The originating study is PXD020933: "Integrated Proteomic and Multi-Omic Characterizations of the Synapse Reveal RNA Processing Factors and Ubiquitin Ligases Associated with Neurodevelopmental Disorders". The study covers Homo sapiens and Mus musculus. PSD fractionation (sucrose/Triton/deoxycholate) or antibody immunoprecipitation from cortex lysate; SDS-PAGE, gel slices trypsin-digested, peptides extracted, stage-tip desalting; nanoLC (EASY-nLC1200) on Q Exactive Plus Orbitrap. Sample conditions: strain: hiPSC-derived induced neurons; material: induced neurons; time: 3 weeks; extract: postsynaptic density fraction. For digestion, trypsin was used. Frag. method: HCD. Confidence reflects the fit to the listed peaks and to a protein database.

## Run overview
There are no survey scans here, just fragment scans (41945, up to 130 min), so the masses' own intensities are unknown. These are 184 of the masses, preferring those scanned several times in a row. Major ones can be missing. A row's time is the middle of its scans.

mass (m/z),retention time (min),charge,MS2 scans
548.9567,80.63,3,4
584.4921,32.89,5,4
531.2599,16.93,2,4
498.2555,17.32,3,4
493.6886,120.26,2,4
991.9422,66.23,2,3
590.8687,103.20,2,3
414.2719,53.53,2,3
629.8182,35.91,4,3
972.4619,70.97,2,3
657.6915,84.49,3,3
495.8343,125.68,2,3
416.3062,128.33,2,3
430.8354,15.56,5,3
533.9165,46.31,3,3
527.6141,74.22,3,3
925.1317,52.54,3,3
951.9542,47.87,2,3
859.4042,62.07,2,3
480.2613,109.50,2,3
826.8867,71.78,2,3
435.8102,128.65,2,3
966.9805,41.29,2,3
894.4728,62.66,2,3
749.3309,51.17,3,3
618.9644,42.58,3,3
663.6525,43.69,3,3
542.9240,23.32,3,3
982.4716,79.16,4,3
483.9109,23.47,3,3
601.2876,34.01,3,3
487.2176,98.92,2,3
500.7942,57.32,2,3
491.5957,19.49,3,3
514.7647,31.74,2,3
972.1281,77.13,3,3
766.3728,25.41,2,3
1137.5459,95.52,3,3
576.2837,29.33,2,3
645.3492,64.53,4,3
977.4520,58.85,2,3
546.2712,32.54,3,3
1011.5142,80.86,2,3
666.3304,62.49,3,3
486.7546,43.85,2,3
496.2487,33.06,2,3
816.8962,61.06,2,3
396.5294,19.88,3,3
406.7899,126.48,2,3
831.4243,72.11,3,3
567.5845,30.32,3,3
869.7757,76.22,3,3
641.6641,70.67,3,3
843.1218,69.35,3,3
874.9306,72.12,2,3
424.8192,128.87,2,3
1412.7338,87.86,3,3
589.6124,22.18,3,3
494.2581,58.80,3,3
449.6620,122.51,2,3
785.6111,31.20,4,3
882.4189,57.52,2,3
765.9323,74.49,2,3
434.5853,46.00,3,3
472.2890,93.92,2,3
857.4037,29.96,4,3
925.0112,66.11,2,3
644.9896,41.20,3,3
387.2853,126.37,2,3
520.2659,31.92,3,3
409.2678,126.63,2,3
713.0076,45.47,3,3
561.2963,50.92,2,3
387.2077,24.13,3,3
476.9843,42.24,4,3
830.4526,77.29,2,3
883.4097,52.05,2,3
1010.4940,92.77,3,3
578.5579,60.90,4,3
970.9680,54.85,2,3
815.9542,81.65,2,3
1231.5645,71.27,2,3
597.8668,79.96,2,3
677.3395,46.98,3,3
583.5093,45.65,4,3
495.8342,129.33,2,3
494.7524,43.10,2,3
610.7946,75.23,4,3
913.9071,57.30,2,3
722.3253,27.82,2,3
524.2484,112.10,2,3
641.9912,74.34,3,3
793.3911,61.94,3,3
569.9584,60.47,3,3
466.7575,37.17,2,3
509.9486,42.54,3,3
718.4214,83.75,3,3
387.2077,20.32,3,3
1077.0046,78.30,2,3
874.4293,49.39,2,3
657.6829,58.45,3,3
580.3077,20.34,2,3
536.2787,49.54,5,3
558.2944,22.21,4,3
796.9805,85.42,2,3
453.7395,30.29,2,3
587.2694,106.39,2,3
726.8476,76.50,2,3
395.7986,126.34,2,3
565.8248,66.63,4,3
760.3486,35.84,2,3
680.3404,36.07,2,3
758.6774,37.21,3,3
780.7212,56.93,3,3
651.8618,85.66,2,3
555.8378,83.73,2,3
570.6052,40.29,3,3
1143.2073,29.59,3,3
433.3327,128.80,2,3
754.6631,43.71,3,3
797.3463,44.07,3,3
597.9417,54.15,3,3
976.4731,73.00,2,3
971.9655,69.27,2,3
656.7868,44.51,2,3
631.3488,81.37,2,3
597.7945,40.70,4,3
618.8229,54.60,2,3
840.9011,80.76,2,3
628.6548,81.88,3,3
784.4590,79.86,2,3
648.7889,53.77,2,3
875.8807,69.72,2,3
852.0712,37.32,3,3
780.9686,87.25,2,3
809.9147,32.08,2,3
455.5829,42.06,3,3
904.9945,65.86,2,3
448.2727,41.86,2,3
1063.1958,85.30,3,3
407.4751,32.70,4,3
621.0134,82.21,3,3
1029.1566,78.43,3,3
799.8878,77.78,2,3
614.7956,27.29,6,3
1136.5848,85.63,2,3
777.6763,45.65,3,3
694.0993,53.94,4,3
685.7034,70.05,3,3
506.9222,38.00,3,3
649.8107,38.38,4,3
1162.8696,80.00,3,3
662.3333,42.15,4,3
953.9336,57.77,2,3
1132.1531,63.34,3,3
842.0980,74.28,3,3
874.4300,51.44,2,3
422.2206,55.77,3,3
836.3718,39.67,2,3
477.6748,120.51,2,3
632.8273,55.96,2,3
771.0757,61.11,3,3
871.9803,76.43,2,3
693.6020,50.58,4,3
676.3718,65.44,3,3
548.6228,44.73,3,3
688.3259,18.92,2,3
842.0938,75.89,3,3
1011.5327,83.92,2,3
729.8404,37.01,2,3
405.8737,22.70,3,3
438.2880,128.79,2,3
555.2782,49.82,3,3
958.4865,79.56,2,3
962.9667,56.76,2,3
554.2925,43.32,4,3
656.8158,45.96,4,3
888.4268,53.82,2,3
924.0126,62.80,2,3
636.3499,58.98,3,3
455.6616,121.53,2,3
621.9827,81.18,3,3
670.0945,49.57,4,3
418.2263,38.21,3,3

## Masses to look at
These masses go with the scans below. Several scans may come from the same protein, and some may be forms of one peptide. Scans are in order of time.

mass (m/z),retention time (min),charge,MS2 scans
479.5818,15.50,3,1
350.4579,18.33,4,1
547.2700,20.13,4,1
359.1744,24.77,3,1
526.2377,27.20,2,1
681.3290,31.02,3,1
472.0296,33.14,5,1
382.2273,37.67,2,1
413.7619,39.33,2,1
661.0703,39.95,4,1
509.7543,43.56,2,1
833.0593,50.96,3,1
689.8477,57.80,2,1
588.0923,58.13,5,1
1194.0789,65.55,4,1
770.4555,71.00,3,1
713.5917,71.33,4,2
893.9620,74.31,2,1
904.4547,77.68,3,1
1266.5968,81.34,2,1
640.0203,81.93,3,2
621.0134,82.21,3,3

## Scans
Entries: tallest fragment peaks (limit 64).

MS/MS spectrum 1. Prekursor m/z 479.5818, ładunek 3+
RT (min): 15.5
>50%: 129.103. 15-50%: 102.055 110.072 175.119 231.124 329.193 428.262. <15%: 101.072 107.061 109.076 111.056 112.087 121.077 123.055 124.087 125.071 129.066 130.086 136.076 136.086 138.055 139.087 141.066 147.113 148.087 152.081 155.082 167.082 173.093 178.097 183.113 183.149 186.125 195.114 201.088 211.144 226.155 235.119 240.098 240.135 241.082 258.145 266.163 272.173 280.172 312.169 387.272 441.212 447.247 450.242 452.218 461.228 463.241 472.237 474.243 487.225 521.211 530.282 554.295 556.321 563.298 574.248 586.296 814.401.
First choice: KHPLM(+15.99)EEQVGPR
Chance of being right: 99%
Source protein: Semaphorin-4C (SEMA4C, Q9C0C4)
Assignments:
175.119,y1 +R
272.173,y2 +P
329.193,y3 +G
428.262,y4 +V
556.321,y5 +Q
814.401,y7 +EE
586.296,y10^2 +PLM(+15.99)
266.163,b2 +KH
312.169,b5^2 +PLM(+15.99)
441.212,b7^2 +EE
554.295,y10-CH4SO^2
125.071,b2-NH3^2
487.225,int PLM(+15.99)E
101.072,Q immonium
102.055,E immonium
110.072,H immonium
112.087,R-NH3 immonium

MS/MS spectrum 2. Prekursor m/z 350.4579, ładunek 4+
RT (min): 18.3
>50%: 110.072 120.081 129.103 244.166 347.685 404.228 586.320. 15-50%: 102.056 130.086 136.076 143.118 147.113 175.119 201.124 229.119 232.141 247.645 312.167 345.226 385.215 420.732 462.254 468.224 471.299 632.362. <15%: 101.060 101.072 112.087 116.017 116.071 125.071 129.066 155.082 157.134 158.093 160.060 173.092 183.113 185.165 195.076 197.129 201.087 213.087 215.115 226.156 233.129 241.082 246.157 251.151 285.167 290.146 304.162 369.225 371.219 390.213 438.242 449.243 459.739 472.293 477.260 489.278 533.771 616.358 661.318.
First choice: GRAPLHHATLLGR
Chance of being right: 99%
Source protein: Arf-GAP with coiled-coil, ANK repeat and PH domain-containing protein 3 (ACAP3, Q96P50)
Assignments:
175.119,y1 +R
232.141,y2 +G
345.226,y3 +L
285.167,b3 +GRA
632.362,b6 +PLH
385.215,b7^2 +H
420.732,b8^2 +A
158.093,y1-NH3
215.115,y2-NH3
462.254,b9-H2O^2
110.072,H immonium
112.087,R-NH3 immonium

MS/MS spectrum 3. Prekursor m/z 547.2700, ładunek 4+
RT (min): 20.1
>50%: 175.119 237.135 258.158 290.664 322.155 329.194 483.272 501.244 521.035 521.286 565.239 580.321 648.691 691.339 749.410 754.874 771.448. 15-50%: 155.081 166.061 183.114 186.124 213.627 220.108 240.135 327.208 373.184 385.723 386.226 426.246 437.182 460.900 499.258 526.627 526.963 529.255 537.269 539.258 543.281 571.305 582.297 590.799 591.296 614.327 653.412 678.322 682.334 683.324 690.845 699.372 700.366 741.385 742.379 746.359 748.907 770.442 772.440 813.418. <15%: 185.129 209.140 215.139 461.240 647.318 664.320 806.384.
First choice: KALEEETKNHEAQIQDM(+15.99)R
Chance of being right: 90%
Source protein: Myosin-10 (MYH10, P35580)
Assignments:
175.119,y1 +R
322.155,y2 +M(+15.99)
437.182,y3 +D
565.239,y4 +Q
678.322,y5 +I
806.384,y6 +Q
539.258,y13^3
571.305,b5
590.799,b10^2
690.845,b12^2 +EA
460.900,b12^3
754.874,b13^2 +Q
258.158,y2-CH4SO
373.184,y3-CH4SO
501.244,y4-CH4SO
614.327,y5-CH4SO
813.418,y7-CH4SO
183.114,b2-NH3
682.334,b6-H2O
683.324,b6-NH3
582.297,b10-NH3^2
746.359,b13-NH3^2

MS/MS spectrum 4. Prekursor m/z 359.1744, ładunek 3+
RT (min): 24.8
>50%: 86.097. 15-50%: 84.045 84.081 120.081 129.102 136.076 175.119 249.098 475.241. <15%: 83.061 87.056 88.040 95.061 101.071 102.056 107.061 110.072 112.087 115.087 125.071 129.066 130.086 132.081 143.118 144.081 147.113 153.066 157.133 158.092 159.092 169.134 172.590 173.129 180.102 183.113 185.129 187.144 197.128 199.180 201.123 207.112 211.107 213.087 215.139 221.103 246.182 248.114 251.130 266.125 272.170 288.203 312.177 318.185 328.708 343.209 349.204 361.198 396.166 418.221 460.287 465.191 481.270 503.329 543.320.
First choice: QHFSTGGWR
Chance of being right: 99%
Source protein: (E3-independent) E2 ubiquitin-conjugating enzyme (UBE2O, Q9C0C9)
Assignments:
175.119,y1 +R
361.198,y2 +W
418.221,y3 +G
475.241,y4 +G
266.125,b2 +QH
158.092,y1-NH3
172.590,y2-NH3^2
248.114,b2-H2O
249.098,b2-NH3
396.166,b3-NH3
101.071,a1
84.045,Q-NH3 immonium
110.072,H immonium
112.087,R-NH3 immonium
120.081,F immonium
159.092,W immonium

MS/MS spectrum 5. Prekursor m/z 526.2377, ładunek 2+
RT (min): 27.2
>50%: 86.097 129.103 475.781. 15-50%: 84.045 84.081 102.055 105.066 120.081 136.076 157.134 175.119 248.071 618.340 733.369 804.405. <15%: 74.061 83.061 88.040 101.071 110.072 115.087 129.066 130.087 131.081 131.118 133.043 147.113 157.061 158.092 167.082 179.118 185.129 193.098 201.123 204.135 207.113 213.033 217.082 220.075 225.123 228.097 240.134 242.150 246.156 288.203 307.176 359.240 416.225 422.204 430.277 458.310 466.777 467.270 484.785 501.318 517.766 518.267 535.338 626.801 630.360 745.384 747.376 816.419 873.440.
First choice: SC(+57.02)ADC(+57.02)VLAR
Chance of being right: 99%
Source protein: Semaphorin-4C (SEMA4C, Q9C0C4)
Assignments:
175.119,y1 +R
246.156,y2 +A
359.240,y3 +L
458.310,y4 +V
618.340,y5 +C(+57.02)
733.369,y6 +D
804.405,y7 +A
248.071,b2 +SC(+57.02)
158.092,y1-NH3
220.075,a2
86.097,L/I immonium
88.040,D immonium
133.043,C(cam) immonium

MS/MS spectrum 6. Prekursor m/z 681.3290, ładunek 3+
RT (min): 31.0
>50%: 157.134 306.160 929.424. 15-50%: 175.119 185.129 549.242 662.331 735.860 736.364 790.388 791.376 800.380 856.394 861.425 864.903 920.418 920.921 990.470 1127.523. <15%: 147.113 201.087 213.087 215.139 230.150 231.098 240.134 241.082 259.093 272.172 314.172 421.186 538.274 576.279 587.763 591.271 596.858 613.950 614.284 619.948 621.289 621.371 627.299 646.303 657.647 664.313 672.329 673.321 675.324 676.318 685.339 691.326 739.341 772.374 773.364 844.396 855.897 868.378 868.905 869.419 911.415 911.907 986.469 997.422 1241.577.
First choice: ALEEETKNHEAQIQDMR
Chance of being right: 99%
Source protein: Myosin-10 (MYH10, P35580)
Assignments:
175.119,y1 +R
306.160,y2 +M
421.186,y3 +D
549.242,y4 +Q
662.331,y5 +I
790.388,y6 +Q
861.425,y7 +A
990.470,y8 +E
1127.523,y9 +H
1241.577,y10 +N
621.289,y10^2
685.339,y11^2 +K
735.860,y12^2 +T
800.380,y13^2 +E
864.903,y14^2 +E
929.424,y15^2 +E
619.948,y15^3
657.647,y16^3 +L
185.129,b2 +AL
314.172,b3 +E
591.271,b10^2
868.905,b15^2
772.374,y6-H2O
773.364,y6-NH3
844.396,y7-NH3
791.376,y13-H2O^2
855.897,y14-H2O^2
856.394,y14-NH3^2
920.418,y15-H2O^2
157.134,a2
675.324,precursor-H2O^3
201.087,int EA
213.087,int ET-H2O
230.150,int TK
231.098,int ET
241.082,int EE-H2O
259.093,int EE
736.364,y12^2 13C
920.921,y15-H2O^2 13C

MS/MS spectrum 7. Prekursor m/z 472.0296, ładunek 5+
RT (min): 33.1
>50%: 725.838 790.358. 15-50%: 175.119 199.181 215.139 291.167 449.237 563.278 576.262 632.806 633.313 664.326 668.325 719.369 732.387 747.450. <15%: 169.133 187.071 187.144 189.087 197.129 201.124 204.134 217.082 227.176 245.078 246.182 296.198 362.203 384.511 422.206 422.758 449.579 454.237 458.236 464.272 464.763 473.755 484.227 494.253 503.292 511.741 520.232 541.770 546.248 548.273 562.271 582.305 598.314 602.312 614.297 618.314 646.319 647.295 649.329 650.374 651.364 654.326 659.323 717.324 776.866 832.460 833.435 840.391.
First choice: RHAEQERDELADEITNSASGK
Chance of being right: 99%
Source protein: Myosin-10 (MYH10, P35580)
Assignments:
204.134,y2 +GK
291.167,y3 +S
362.203,y4 +A
449.237,y5 +S
563.278,y6 +N
664.326,y7 +T
511.741,b8^2
576.262,b9^2 +E
384.511,b9^3
632.806,b10^2 +L
422.206,b10^3
668.325,b11^2 +A
725.838,b12^2 +D
484.227,b12^3
790.358,b13^2 +E
546.248,y6-NH3
646.319,y7-H2O
647.295,y7-NH3
659.323,b11-H2O^2
717.324,b12-NH3^2
187.071,int AD
187.144,int IT-CO
197.129,int IT-H2O
215.139,int IT
217.082,int DE-CO
245.078,int DE
633.313,b10^2 13C

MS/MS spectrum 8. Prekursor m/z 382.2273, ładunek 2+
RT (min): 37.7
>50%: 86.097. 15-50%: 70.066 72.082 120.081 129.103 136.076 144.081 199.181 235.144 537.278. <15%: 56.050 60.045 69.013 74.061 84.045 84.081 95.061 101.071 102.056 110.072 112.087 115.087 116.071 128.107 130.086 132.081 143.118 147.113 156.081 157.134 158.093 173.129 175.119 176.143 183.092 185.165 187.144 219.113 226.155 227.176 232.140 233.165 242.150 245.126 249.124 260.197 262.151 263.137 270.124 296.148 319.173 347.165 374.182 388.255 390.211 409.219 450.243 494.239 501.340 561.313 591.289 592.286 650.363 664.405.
First choice: LLFAGSR
Chance of being right: 99%
Source protein: Semaphorin-4C (SEMA4C, Q9C0C4)
Assignments:
175.119,y1 +R
262.151,y2 +S
319.173,y3 +G
390.211,y4 +A
537.278,y5 +F
650.363,y6 +L
227.176,b2 +LL
158.093,y1-NH3
245.126,y2-NH3
199.181,a2
219.113,int FA
60.045,S immonium
86.097,L/I immonium
112.087,R-NH3 immonium
120.081,F immonium

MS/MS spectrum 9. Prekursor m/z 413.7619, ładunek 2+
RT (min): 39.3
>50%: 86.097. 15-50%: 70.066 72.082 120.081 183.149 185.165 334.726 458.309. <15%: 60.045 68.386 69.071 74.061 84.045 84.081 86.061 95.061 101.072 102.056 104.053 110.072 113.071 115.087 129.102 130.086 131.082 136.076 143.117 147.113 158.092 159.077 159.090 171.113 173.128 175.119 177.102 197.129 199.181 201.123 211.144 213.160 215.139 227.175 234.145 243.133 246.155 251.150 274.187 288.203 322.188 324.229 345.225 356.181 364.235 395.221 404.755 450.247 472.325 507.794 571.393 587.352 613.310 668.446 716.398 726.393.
First choice: GTPLLAVR
Chance of being right: 99%
Source protein: Immunity-related GTPase family Q protein (IRGQ, Q8WZA9)
Assignments:
175.119,y1 +R
274.187,y2 +V
345.225,y3 +A
458.309,y4 +L
571.393,y5 +L
668.446,y6 +P
334.726,y6^2
159.077,b2 +GT
158.092,y1-NH3
131.082,a2
404.755,precursor-H2O^2
143.117,int AV-CO
171.113,int AV
183.149,int PL-CO
199.181,int LL-CO
211.144,int PL
227.175,int LL
324.229,int PLL
70.066,P immonium
72.082,V immonium
74.061,T immonium
86.097,L/I immonium

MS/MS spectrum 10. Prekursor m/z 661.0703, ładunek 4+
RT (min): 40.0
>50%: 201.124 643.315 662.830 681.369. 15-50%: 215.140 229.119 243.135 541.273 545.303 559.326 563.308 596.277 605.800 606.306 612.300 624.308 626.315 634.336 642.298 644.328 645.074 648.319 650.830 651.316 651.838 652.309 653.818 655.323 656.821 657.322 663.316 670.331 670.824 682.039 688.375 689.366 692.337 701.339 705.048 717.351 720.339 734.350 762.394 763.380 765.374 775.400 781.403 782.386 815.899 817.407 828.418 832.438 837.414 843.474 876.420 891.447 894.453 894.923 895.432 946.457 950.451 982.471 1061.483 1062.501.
First choice: KM(+15.99)QAHIQDLEEQLDEEEGARQK
Chance of being right: 99%
Source protein: Myosin-10 (MYH10, P35580)
Assignments:
559.326,y5
688.375,y6 +E
817.407,y7 +E
946.457,y8 +E
1061.483,y9 +D
837.414,y14^2
894.923,y15^2 +D
612.300,b5
541.273,b9^2
605.800,b10^2 +E
670.331,b11^2 +E
734.350,b12^2 +Q
643.315,y11-NH3^2
229.119,b4-H2O^2
950.451,b8-H2O
782.386,b13-NH3^2
645.074,precursor-CH4SO^4
656.821,precursor-NH3^4
606.306,b10^2 13C
895.432,y15^2 13C

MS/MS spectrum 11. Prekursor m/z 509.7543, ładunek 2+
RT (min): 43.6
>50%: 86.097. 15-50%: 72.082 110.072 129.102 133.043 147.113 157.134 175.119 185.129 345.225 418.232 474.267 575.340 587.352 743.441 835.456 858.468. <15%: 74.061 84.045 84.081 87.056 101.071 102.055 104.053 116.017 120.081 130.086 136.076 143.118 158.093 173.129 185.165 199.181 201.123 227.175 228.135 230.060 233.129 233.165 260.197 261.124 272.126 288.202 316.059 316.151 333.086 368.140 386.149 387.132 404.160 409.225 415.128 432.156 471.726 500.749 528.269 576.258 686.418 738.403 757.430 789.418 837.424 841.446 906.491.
First choice: C(+57.02)N(+0.98)GVLEGIR
Chance of being right: 99%
Source protein: Myosin-10 (MYH10, P35580) (or a close relative)
Assignments:
175.119,y1 +R
288.202,y2 +I
345.225,y3 +G
474.267,y4 +E
587.352,y5 +L
686.418,y6 +V
743.441,y7 +G
858.468,y8 +N(+0.98)
333.086,b3 +C(+57.02)N(+0.98)G
432.156,b4 +V
158.093,y1-NH3
841.446,y8-NH3
316.059,b3-NH3
415.128,b4-NH3
133.043,a1
404.160,a4
500.749,precursor-H2O^2
272.126,int N(+0.98)GV
72.082,V immonium
84.045,E-H2O immonium
86.097,L/I immonium
102.055,E immonium

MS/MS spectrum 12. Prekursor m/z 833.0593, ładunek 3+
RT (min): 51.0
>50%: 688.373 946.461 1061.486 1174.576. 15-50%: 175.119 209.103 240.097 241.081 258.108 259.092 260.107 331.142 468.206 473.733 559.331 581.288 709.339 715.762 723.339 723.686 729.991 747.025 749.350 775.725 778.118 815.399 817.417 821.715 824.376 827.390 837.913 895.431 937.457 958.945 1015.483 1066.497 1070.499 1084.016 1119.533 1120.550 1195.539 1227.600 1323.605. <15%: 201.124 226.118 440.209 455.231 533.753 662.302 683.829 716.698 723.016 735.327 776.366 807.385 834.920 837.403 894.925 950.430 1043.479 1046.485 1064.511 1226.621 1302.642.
Compared with scan 10, the neutral mass is about 144.10 Da lighter. The peaks in common include that scan's y5, y6, y7, y8, y9, y14^2 and y15^2. Moved by the same mass, divided by the ion's charge: that scan's b5 to 468.206 (b4 here), b10^2 to 533.753 (b9^2 here), b12^2 to 662.302 (b11^2 here).
First choice: MQAHIQDLEEQLDEEEGARQK
Chance of being right: 99%
Source protein: Myosin-10 (MYH10, P35580)
Assignments:
559.331,y5
688.373,y6 +E
817.417,y7 +E
946.461,y8 +E
473.733,y8^2
1061.486,y9 +D
1174.576,y10 +L
1302.642,y11 +Q
837.403,y14^2 +LEE
894.925,y15^2 +D
958.945,y16^2 +Q
1015.483,y17^2 +I
1084.016,y18^2 +H
723.016,y18^3
1119.533,y19^2 +A
260.107,b2 +MQ
331.142,b3 +A
468.206,b4 +H
581.288,b5 +I
709.339,b6 +Q
824.376,b7 +D
937.457,b8 +L
1066.497,b9 +E
533.753,b9^2
1195.539,b10 +E
1323.605,b11 +Q
662.302,b11^2
776.366,b13^2 +LD
1043.479,y9-H2O
950.430,y16-NH3^2
440.209,a4
827.390,precursor-NH3^3
209.103,int AH
240.097,int EQ-H2O
241.081,int EE-H2O
258.108,int EQ
259.092,int EE
895.431,y15^2 13C

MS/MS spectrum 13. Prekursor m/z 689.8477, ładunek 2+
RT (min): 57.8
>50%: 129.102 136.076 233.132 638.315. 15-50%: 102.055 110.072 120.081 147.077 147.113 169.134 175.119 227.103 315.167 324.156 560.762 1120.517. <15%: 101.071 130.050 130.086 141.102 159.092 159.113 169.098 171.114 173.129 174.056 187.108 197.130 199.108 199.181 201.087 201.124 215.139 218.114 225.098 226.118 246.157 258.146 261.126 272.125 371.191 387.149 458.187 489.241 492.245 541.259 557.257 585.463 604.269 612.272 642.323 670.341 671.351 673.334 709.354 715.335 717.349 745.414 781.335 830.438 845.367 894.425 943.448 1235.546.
First choice: ADAEAVLAPPEPAQ
Chance of being right: 99%
Source protein: Immunity-related GTPase family Q protein (IRGQ, Q8WZA9)
Assignments:
147.077,y1 +Q
218.114,y2 +A
315.167,y3 +P
541.259,y5 +PE
638.315,y6 +P
709.354,y7 +A
387.149,b4
458.187,b5 +A
557.257,b6 +V
670.341,b7 +L
130.050,y1-NH3
201.087,y2-NH3
272.125,int AEA
324.156,int PPE
371.191,int AEAV
492.245,int PPEPA
101.071,Q immonium
102.055,E immonium

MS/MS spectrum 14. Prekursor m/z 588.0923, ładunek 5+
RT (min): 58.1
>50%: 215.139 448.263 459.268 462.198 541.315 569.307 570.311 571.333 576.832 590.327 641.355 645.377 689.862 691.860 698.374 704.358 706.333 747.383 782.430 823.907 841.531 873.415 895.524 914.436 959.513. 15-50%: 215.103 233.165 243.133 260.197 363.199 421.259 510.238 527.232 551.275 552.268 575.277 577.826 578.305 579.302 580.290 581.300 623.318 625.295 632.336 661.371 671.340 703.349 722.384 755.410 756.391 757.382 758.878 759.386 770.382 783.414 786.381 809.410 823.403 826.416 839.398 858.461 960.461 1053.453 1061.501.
First choice: FSKVEDM(+15.99)AELTC(+57.02)LNEASVLHNLKDR picked at isotope +1
Chance of being right: 85%
Close rivals: FSKVEDM(+15.99)AELTC(+57.02)LN(+0.98)EASVLHNLKDR, probability 5%
The extra dalton could be deamidation or an isotope peak.
Source protein: Myosin-10 (MYH10, P35580)
Assignments (best match):
645.377,y5
782.430,y6 +H
895.524,y7 +L
448.263,y7^2
541.315,y9^2 +SV
576.832,y10^2 +A
641.355,y11^2 +E
698.374,y12^2 +N
671.340,y17^3
363.199,b3 +FSK
706.333,b6 +VED
1053.453,b9 +M(+15.99)AE
527.232,b9^2
632.336,y11-H2O^2
689.862,y12-NH3^2
826.416,y14-NH3^2
625.295,b11-H2O^2

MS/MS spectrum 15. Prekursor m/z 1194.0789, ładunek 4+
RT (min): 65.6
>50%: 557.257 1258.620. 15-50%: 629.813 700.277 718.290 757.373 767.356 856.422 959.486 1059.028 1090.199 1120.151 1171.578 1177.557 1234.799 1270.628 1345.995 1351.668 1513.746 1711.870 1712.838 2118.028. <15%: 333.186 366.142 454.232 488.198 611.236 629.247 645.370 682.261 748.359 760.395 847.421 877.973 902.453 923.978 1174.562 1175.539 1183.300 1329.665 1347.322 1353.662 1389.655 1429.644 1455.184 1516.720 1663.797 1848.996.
First choice: no reliable match

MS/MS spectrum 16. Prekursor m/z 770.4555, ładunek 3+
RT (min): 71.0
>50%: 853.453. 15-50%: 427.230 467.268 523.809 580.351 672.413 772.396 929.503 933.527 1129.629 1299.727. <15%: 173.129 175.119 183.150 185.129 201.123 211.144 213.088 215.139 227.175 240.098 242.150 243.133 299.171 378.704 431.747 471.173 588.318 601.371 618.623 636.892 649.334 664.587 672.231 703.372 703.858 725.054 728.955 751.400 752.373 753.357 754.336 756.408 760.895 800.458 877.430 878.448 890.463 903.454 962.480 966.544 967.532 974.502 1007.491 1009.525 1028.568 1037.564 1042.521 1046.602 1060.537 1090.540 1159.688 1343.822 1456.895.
First choice: RALPPAQAGALLLALPPASPSAAR
Chance of being right: 90%
Source protein: Immunity-related GTPase family Q protein (IRGQ, Q8WZA9)
Assignments:
175.119,y1 +R
588.318,y6
756.408,y8 +PA
378.704,y8^2
853.453,y9 +P
427.230,y9^2
966.544,y10 +L
1037.564,y11 +A
431.747,b9^2
933.527,b10 +A
467.268,b10^2
1046.602,b11 +L
523.809,b11^2
1159.688,b12 +L
580.351,b12^2
636.892,b13^2 +L
1343.822,b14 +A
672.413,b14^2
1456.895,b15 +L
728.955,b15^2
183.150,int LP-CO
185.129,int AL
211.144,int LP
227.175,int LL
242.150,int GAL

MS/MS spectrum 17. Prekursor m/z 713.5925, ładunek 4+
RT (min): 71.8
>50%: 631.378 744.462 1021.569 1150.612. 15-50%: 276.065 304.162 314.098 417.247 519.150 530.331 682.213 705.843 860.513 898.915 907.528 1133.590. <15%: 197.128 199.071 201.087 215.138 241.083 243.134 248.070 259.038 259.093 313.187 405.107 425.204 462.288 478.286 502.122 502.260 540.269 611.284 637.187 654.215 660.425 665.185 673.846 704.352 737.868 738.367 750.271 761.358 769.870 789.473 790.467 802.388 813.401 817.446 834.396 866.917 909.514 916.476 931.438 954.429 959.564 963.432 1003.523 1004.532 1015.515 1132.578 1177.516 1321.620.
First choice: IAQLEEELEEEQSNM(+15.99)ELLNDRFR
Chance of being right: 90%
Source protein: Myosin-10 (MYH10, P35580)
Assignments:
478.286,y3 +RFR
705.843,y11^2
769.870,y12^2 +Q
834.396,y13^2 +E
898.915,y14^2 +E
963.432,y15^2 +E
313.187,b3 +IAQ
813.401,b7
673.846,y11-CH4SO^2
737.868,y12-CH4SO^2
761.358,y12-NH3^2
866.917,y14-CH4SO^2
931.438,y15-CH4SO^2
954.429,y15-H2O^2
738.367,y12-CH4SO^2 13C

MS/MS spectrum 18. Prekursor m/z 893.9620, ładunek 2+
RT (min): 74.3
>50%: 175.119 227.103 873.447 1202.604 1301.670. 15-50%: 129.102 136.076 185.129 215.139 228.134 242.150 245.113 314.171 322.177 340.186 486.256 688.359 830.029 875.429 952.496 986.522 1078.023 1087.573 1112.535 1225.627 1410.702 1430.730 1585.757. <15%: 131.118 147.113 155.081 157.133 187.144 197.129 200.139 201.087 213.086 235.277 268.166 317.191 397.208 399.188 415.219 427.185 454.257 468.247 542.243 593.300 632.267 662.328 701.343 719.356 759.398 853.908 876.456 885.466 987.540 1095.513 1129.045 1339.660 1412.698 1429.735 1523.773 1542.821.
First choice: (+42.01)-TTLQVDTLNAELAAER
Chance of being right: 80%
Close rivals: something unlisted, probability 20%
Source protein: Myosin-10 (MYH10, P35580), if the peptide is right
Assignments:
175.119,y1 +R
688.359,y6
759.398,y7 +A
873.447,y8 +N
986.522,y9 +L
1087.573,y10 +T
1202.604,y11 +D
1301.670,y12 +V
1429.735,y13 +Q
1542.821,y14 +L
245.113,b2 +(+42.01)-TT
486.256,b4 +LQ
593.300,y11-NH3^2
1412.698,y13-NH3
227.103,b2-H2O
340.186,b3-H2O
468.247,b4-H2O
157.133,int LA-CO
185.129,int LA
187.144,int TL-CO
197.129,int TL-H2O
200.139,int QV-CO
201.087,int AE
215.139,int TL
228.134,int QV
242.150,int LQ
314.171,int AEL

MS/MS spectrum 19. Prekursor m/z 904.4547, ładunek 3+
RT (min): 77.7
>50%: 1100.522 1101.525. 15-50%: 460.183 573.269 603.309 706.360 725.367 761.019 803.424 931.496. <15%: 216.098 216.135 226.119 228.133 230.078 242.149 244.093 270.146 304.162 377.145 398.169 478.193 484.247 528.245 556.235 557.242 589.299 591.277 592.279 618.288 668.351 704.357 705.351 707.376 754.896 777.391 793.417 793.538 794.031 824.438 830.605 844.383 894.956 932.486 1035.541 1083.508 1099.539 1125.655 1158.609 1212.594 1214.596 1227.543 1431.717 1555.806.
First choice: unidentified

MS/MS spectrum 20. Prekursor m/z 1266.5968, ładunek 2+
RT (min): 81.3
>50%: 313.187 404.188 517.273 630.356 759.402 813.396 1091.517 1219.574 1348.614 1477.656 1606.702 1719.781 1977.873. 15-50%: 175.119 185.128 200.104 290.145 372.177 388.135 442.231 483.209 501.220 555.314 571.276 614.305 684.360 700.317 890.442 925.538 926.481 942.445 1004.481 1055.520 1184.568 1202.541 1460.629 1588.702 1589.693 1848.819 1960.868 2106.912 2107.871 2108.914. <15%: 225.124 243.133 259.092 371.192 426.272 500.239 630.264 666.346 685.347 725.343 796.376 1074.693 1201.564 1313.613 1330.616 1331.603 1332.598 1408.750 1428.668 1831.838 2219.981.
First choice: IAQLEEELEEEQSNMELLNDR
Chance of being right: 99%
Source protein: Myosin-10 (MYH10, P35580)
Assignments:
175.119,y1 +R
290.145,y2 +D
404.188,y3 +N
517.273,y4 +L
630.356,y5 +L
759.402,y6 +E
890.442,y7 +M
1004.481,y8 +N
1091.517,y9 +S
1219.574,y10 +Q
1348.614,y11 +E
1477.656,y12 +E
1606.702,y13 +E
1719.781,y14 +L
1848.819,y15 +E
1977.873,y16 +E
2106.912,y17 +E
2219.981,y18 +L
185.128,b2 +IA
313.187,b3 +Q
426.272,b4 +L
555.314,b5 +E
684.360,b6 +E
813.396,b7 +E
926.481,b8 +L
1055.520,b9 +E
1184.568,b10 +E
1313.613,b11 +E
1201.564,y10-H2O
1202.541,y10-NH3
1330.616,y11-H2O
1460.629,y12-NH3
1588.702,y13-H2O
666.346,b6-H2O
796.376,b7-NH3
200.104,int AQ
225.124,int LE-H2O
243.133,int LE
259.092,int EE
371.192,int QLE
372.177,int LEE
388.135,int EEE
442.231,int AQLE
501.220,int LEEE
1589.693,y13-H2O 13C

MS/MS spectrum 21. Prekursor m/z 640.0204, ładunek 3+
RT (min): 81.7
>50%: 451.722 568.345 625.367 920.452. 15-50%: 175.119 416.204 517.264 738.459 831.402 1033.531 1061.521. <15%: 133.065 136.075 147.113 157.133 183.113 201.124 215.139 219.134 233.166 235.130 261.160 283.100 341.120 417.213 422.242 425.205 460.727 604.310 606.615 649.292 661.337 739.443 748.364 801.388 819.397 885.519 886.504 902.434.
First choice: (+57.02)-PPPQGDVTALFLGPPGLGK
Chance of being right: 15%
Close rivals: PPPQGD(+57.02)VTALFLGPPGLGK, probability 15%; something unlisted, probability 70%
Localization is not certain.
Source protein: Immunity-related GTPase family Q protein (IRGQ, Q8WZA9), if the peptide is right
Assignments (best match):
147.113,y1 +K
568.345,y6
625.367,y7 +G
738.459,y8 +L
885.519,y9 +F
649.292,b6
748.364,b7 +V
920.452,b9 +TA
1033.531,b10 +L
831.402,b8-H2O
902.434,b9-H2O
183.113,int VT-H2O
201.124,int VT
233.166,int LF-CO
261.160,int LF
422.242,int PPGLG

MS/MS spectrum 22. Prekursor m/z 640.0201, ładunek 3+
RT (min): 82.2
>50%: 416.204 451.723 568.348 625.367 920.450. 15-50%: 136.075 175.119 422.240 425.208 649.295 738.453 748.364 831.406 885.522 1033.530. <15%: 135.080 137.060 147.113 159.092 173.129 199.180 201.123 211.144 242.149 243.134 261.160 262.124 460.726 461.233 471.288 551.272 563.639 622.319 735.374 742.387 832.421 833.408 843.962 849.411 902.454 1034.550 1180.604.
First choice: (+57.02)-PPPQGDVTALFLGPPGLGK
Chance of being right: 55%
Close rivals: PPPQGD(+57.02)VTALFLGPPGLGK, probability 10%; something unlisted, probability 35%
Localization is not certain.
Source protein: Immunity-related GTPase family Q protein (IRGQ, Q8WZA9), if the peptide is right
Assignments (best match):
147.113,y1 +K
568.348,y6
625.367,y7 +G
738.453,y8 +L
885.522,y9 +F
649.295,b6
748.364,b7 +V
849.411,b8 +T
920.450,b9 +A
1033.530,b10 +L
1180.604,b11 +F
831.406,b8-H2O
173.129,int VT-CO
201.123,int VT
261.160,int LF
422.240,int PPGLG

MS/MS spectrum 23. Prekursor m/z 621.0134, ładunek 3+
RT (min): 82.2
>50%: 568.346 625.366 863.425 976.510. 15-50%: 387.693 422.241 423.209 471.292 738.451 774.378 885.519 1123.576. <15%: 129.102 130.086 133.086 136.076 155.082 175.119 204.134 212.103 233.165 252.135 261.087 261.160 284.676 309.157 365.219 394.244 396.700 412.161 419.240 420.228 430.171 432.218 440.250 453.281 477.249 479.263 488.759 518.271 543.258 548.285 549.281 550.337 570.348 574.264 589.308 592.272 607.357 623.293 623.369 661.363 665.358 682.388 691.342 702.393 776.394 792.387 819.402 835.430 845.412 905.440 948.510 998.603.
First choice: PPPQGDVTALFLGPPGLGK
Chance of being right: 99%
Source protein: Immunity-related GTPase family Q protein (IRGQ, Q8WZA9)
Assignments:
204.134,y2 +GK
471.292,y5 +PGL
568.346,y6 +P
284.676,y6^2
625.366,y7 +G
738.451,y8 +L
885.519,y9 +F
998.603,y10 +L
420.228,b4
477.249,b5 +G
592.272,b6 +D
691.342,b7 +V
792.387,b8 +T
863.425,b9 +A
976.510,b10 +L
1123.576,b11 +F
129.102,y1-H2O
130.086,y1-NH3
574.264,b6-H2O
774.378,b8-H2O
845.412,b9-H2O
835.430,a9
948.510,a10
155.082,int GP
233.165,int LF-CO
252.135,int GPP
261.160,int LF
309.157,int GPPG
365.219,int LGPP
422.241,int PPGLG
Likely co-fragmented peptide: KIPNPDFFEDLEPFR [z=3] - y1 175.119, y3 419.240, b4 453.281, y4 548.285, b5 550.337, y5 661.363, b6 665.358, y6 776.394, y7 905.440

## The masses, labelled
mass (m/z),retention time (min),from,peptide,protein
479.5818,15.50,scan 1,KHPLM(+15.99)EEQVGPR,SEMA4C
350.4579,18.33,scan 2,GRAPLHHATLLGR,ACAP3
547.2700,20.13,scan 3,KALEEETKNHEAQIQDM(+15.99)R,MYH10
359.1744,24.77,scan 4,QHFSTGGWR,UBE2O
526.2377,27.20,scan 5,SC(+57.02)ADC(+57.02)VLAR,SEMA4C
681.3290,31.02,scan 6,ALEEETKNHEAQIQDMR,MYH10
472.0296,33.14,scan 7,RHAEQERDELADEITNSASGK,MYH10
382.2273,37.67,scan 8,LLFAGSR,SEMA4C
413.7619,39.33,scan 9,GTPLLAVR,IRGQ
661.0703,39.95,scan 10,KM(+15.99)QAHIQDLEEQLDEEEGARQK,MYH10
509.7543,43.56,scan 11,C(+57.02)N(+0.98)GVLEGIR,MYH10 (or a close relative)
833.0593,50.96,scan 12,MQAHIQDLEEQLDEEEGARQK,MYH10
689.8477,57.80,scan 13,ADAEAVLAPPEPAQ,IRGQ
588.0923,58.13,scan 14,FSKVEDM(+15.99)AELTC(+57.02)LNEASVLHNLKDR picked at isotope +1,MYH10
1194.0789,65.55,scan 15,no label,-
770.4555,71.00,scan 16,RALPPAQAGALLLALPPASPSAAR,IRGQ
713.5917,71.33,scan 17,IAQLEEELEEEQSNM(+15.99)ELLNDRFR,MYH10
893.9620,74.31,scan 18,(+42.01)-TTLQVDTLNAELAAER (uncertain),"MYH10, if the peptide is right"
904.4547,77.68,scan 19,no label,-
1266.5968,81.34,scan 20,IAQLEEELEEEQSNMELLNDR,MYH10
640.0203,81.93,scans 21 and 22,(+57.02)-PPPQGDVTALFLGPPGLGK (uncertain),"IRGQ, if the peptide is right"
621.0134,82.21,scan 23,PPPQGDVTALFLGPPGLGK,IRGQ

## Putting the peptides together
- Scans 1, 5 and 8: 3 peptides of Semaphorin-4C (SEMA4C, Q9C0C4). These scans cover residues 396-407, 483-489 and 505-513 of its 833 residues.
- Scans 3, 6, 7, 10, 11, 12, 14, 17 and 20: 9 peptides of Myosin-10 (MYH10, P35580). These scans cover residues 84-108, 701-709, 947-968, 1181-1198, 1704-1724 and 1738-1760 of its 1976 residues. 1 of the peptides could also come from a close relative. Scan 18 may belong here too.
- Scans 9, 13, 16 and 23: 4 peptides of Immunity-related GTPase family Q protein (IRGQ, Q8WZA9). These scans cover residues 2-20, 107-114, 448-471 and 610-623 of its 623 residues. Scans 21 and 22 may belong here too.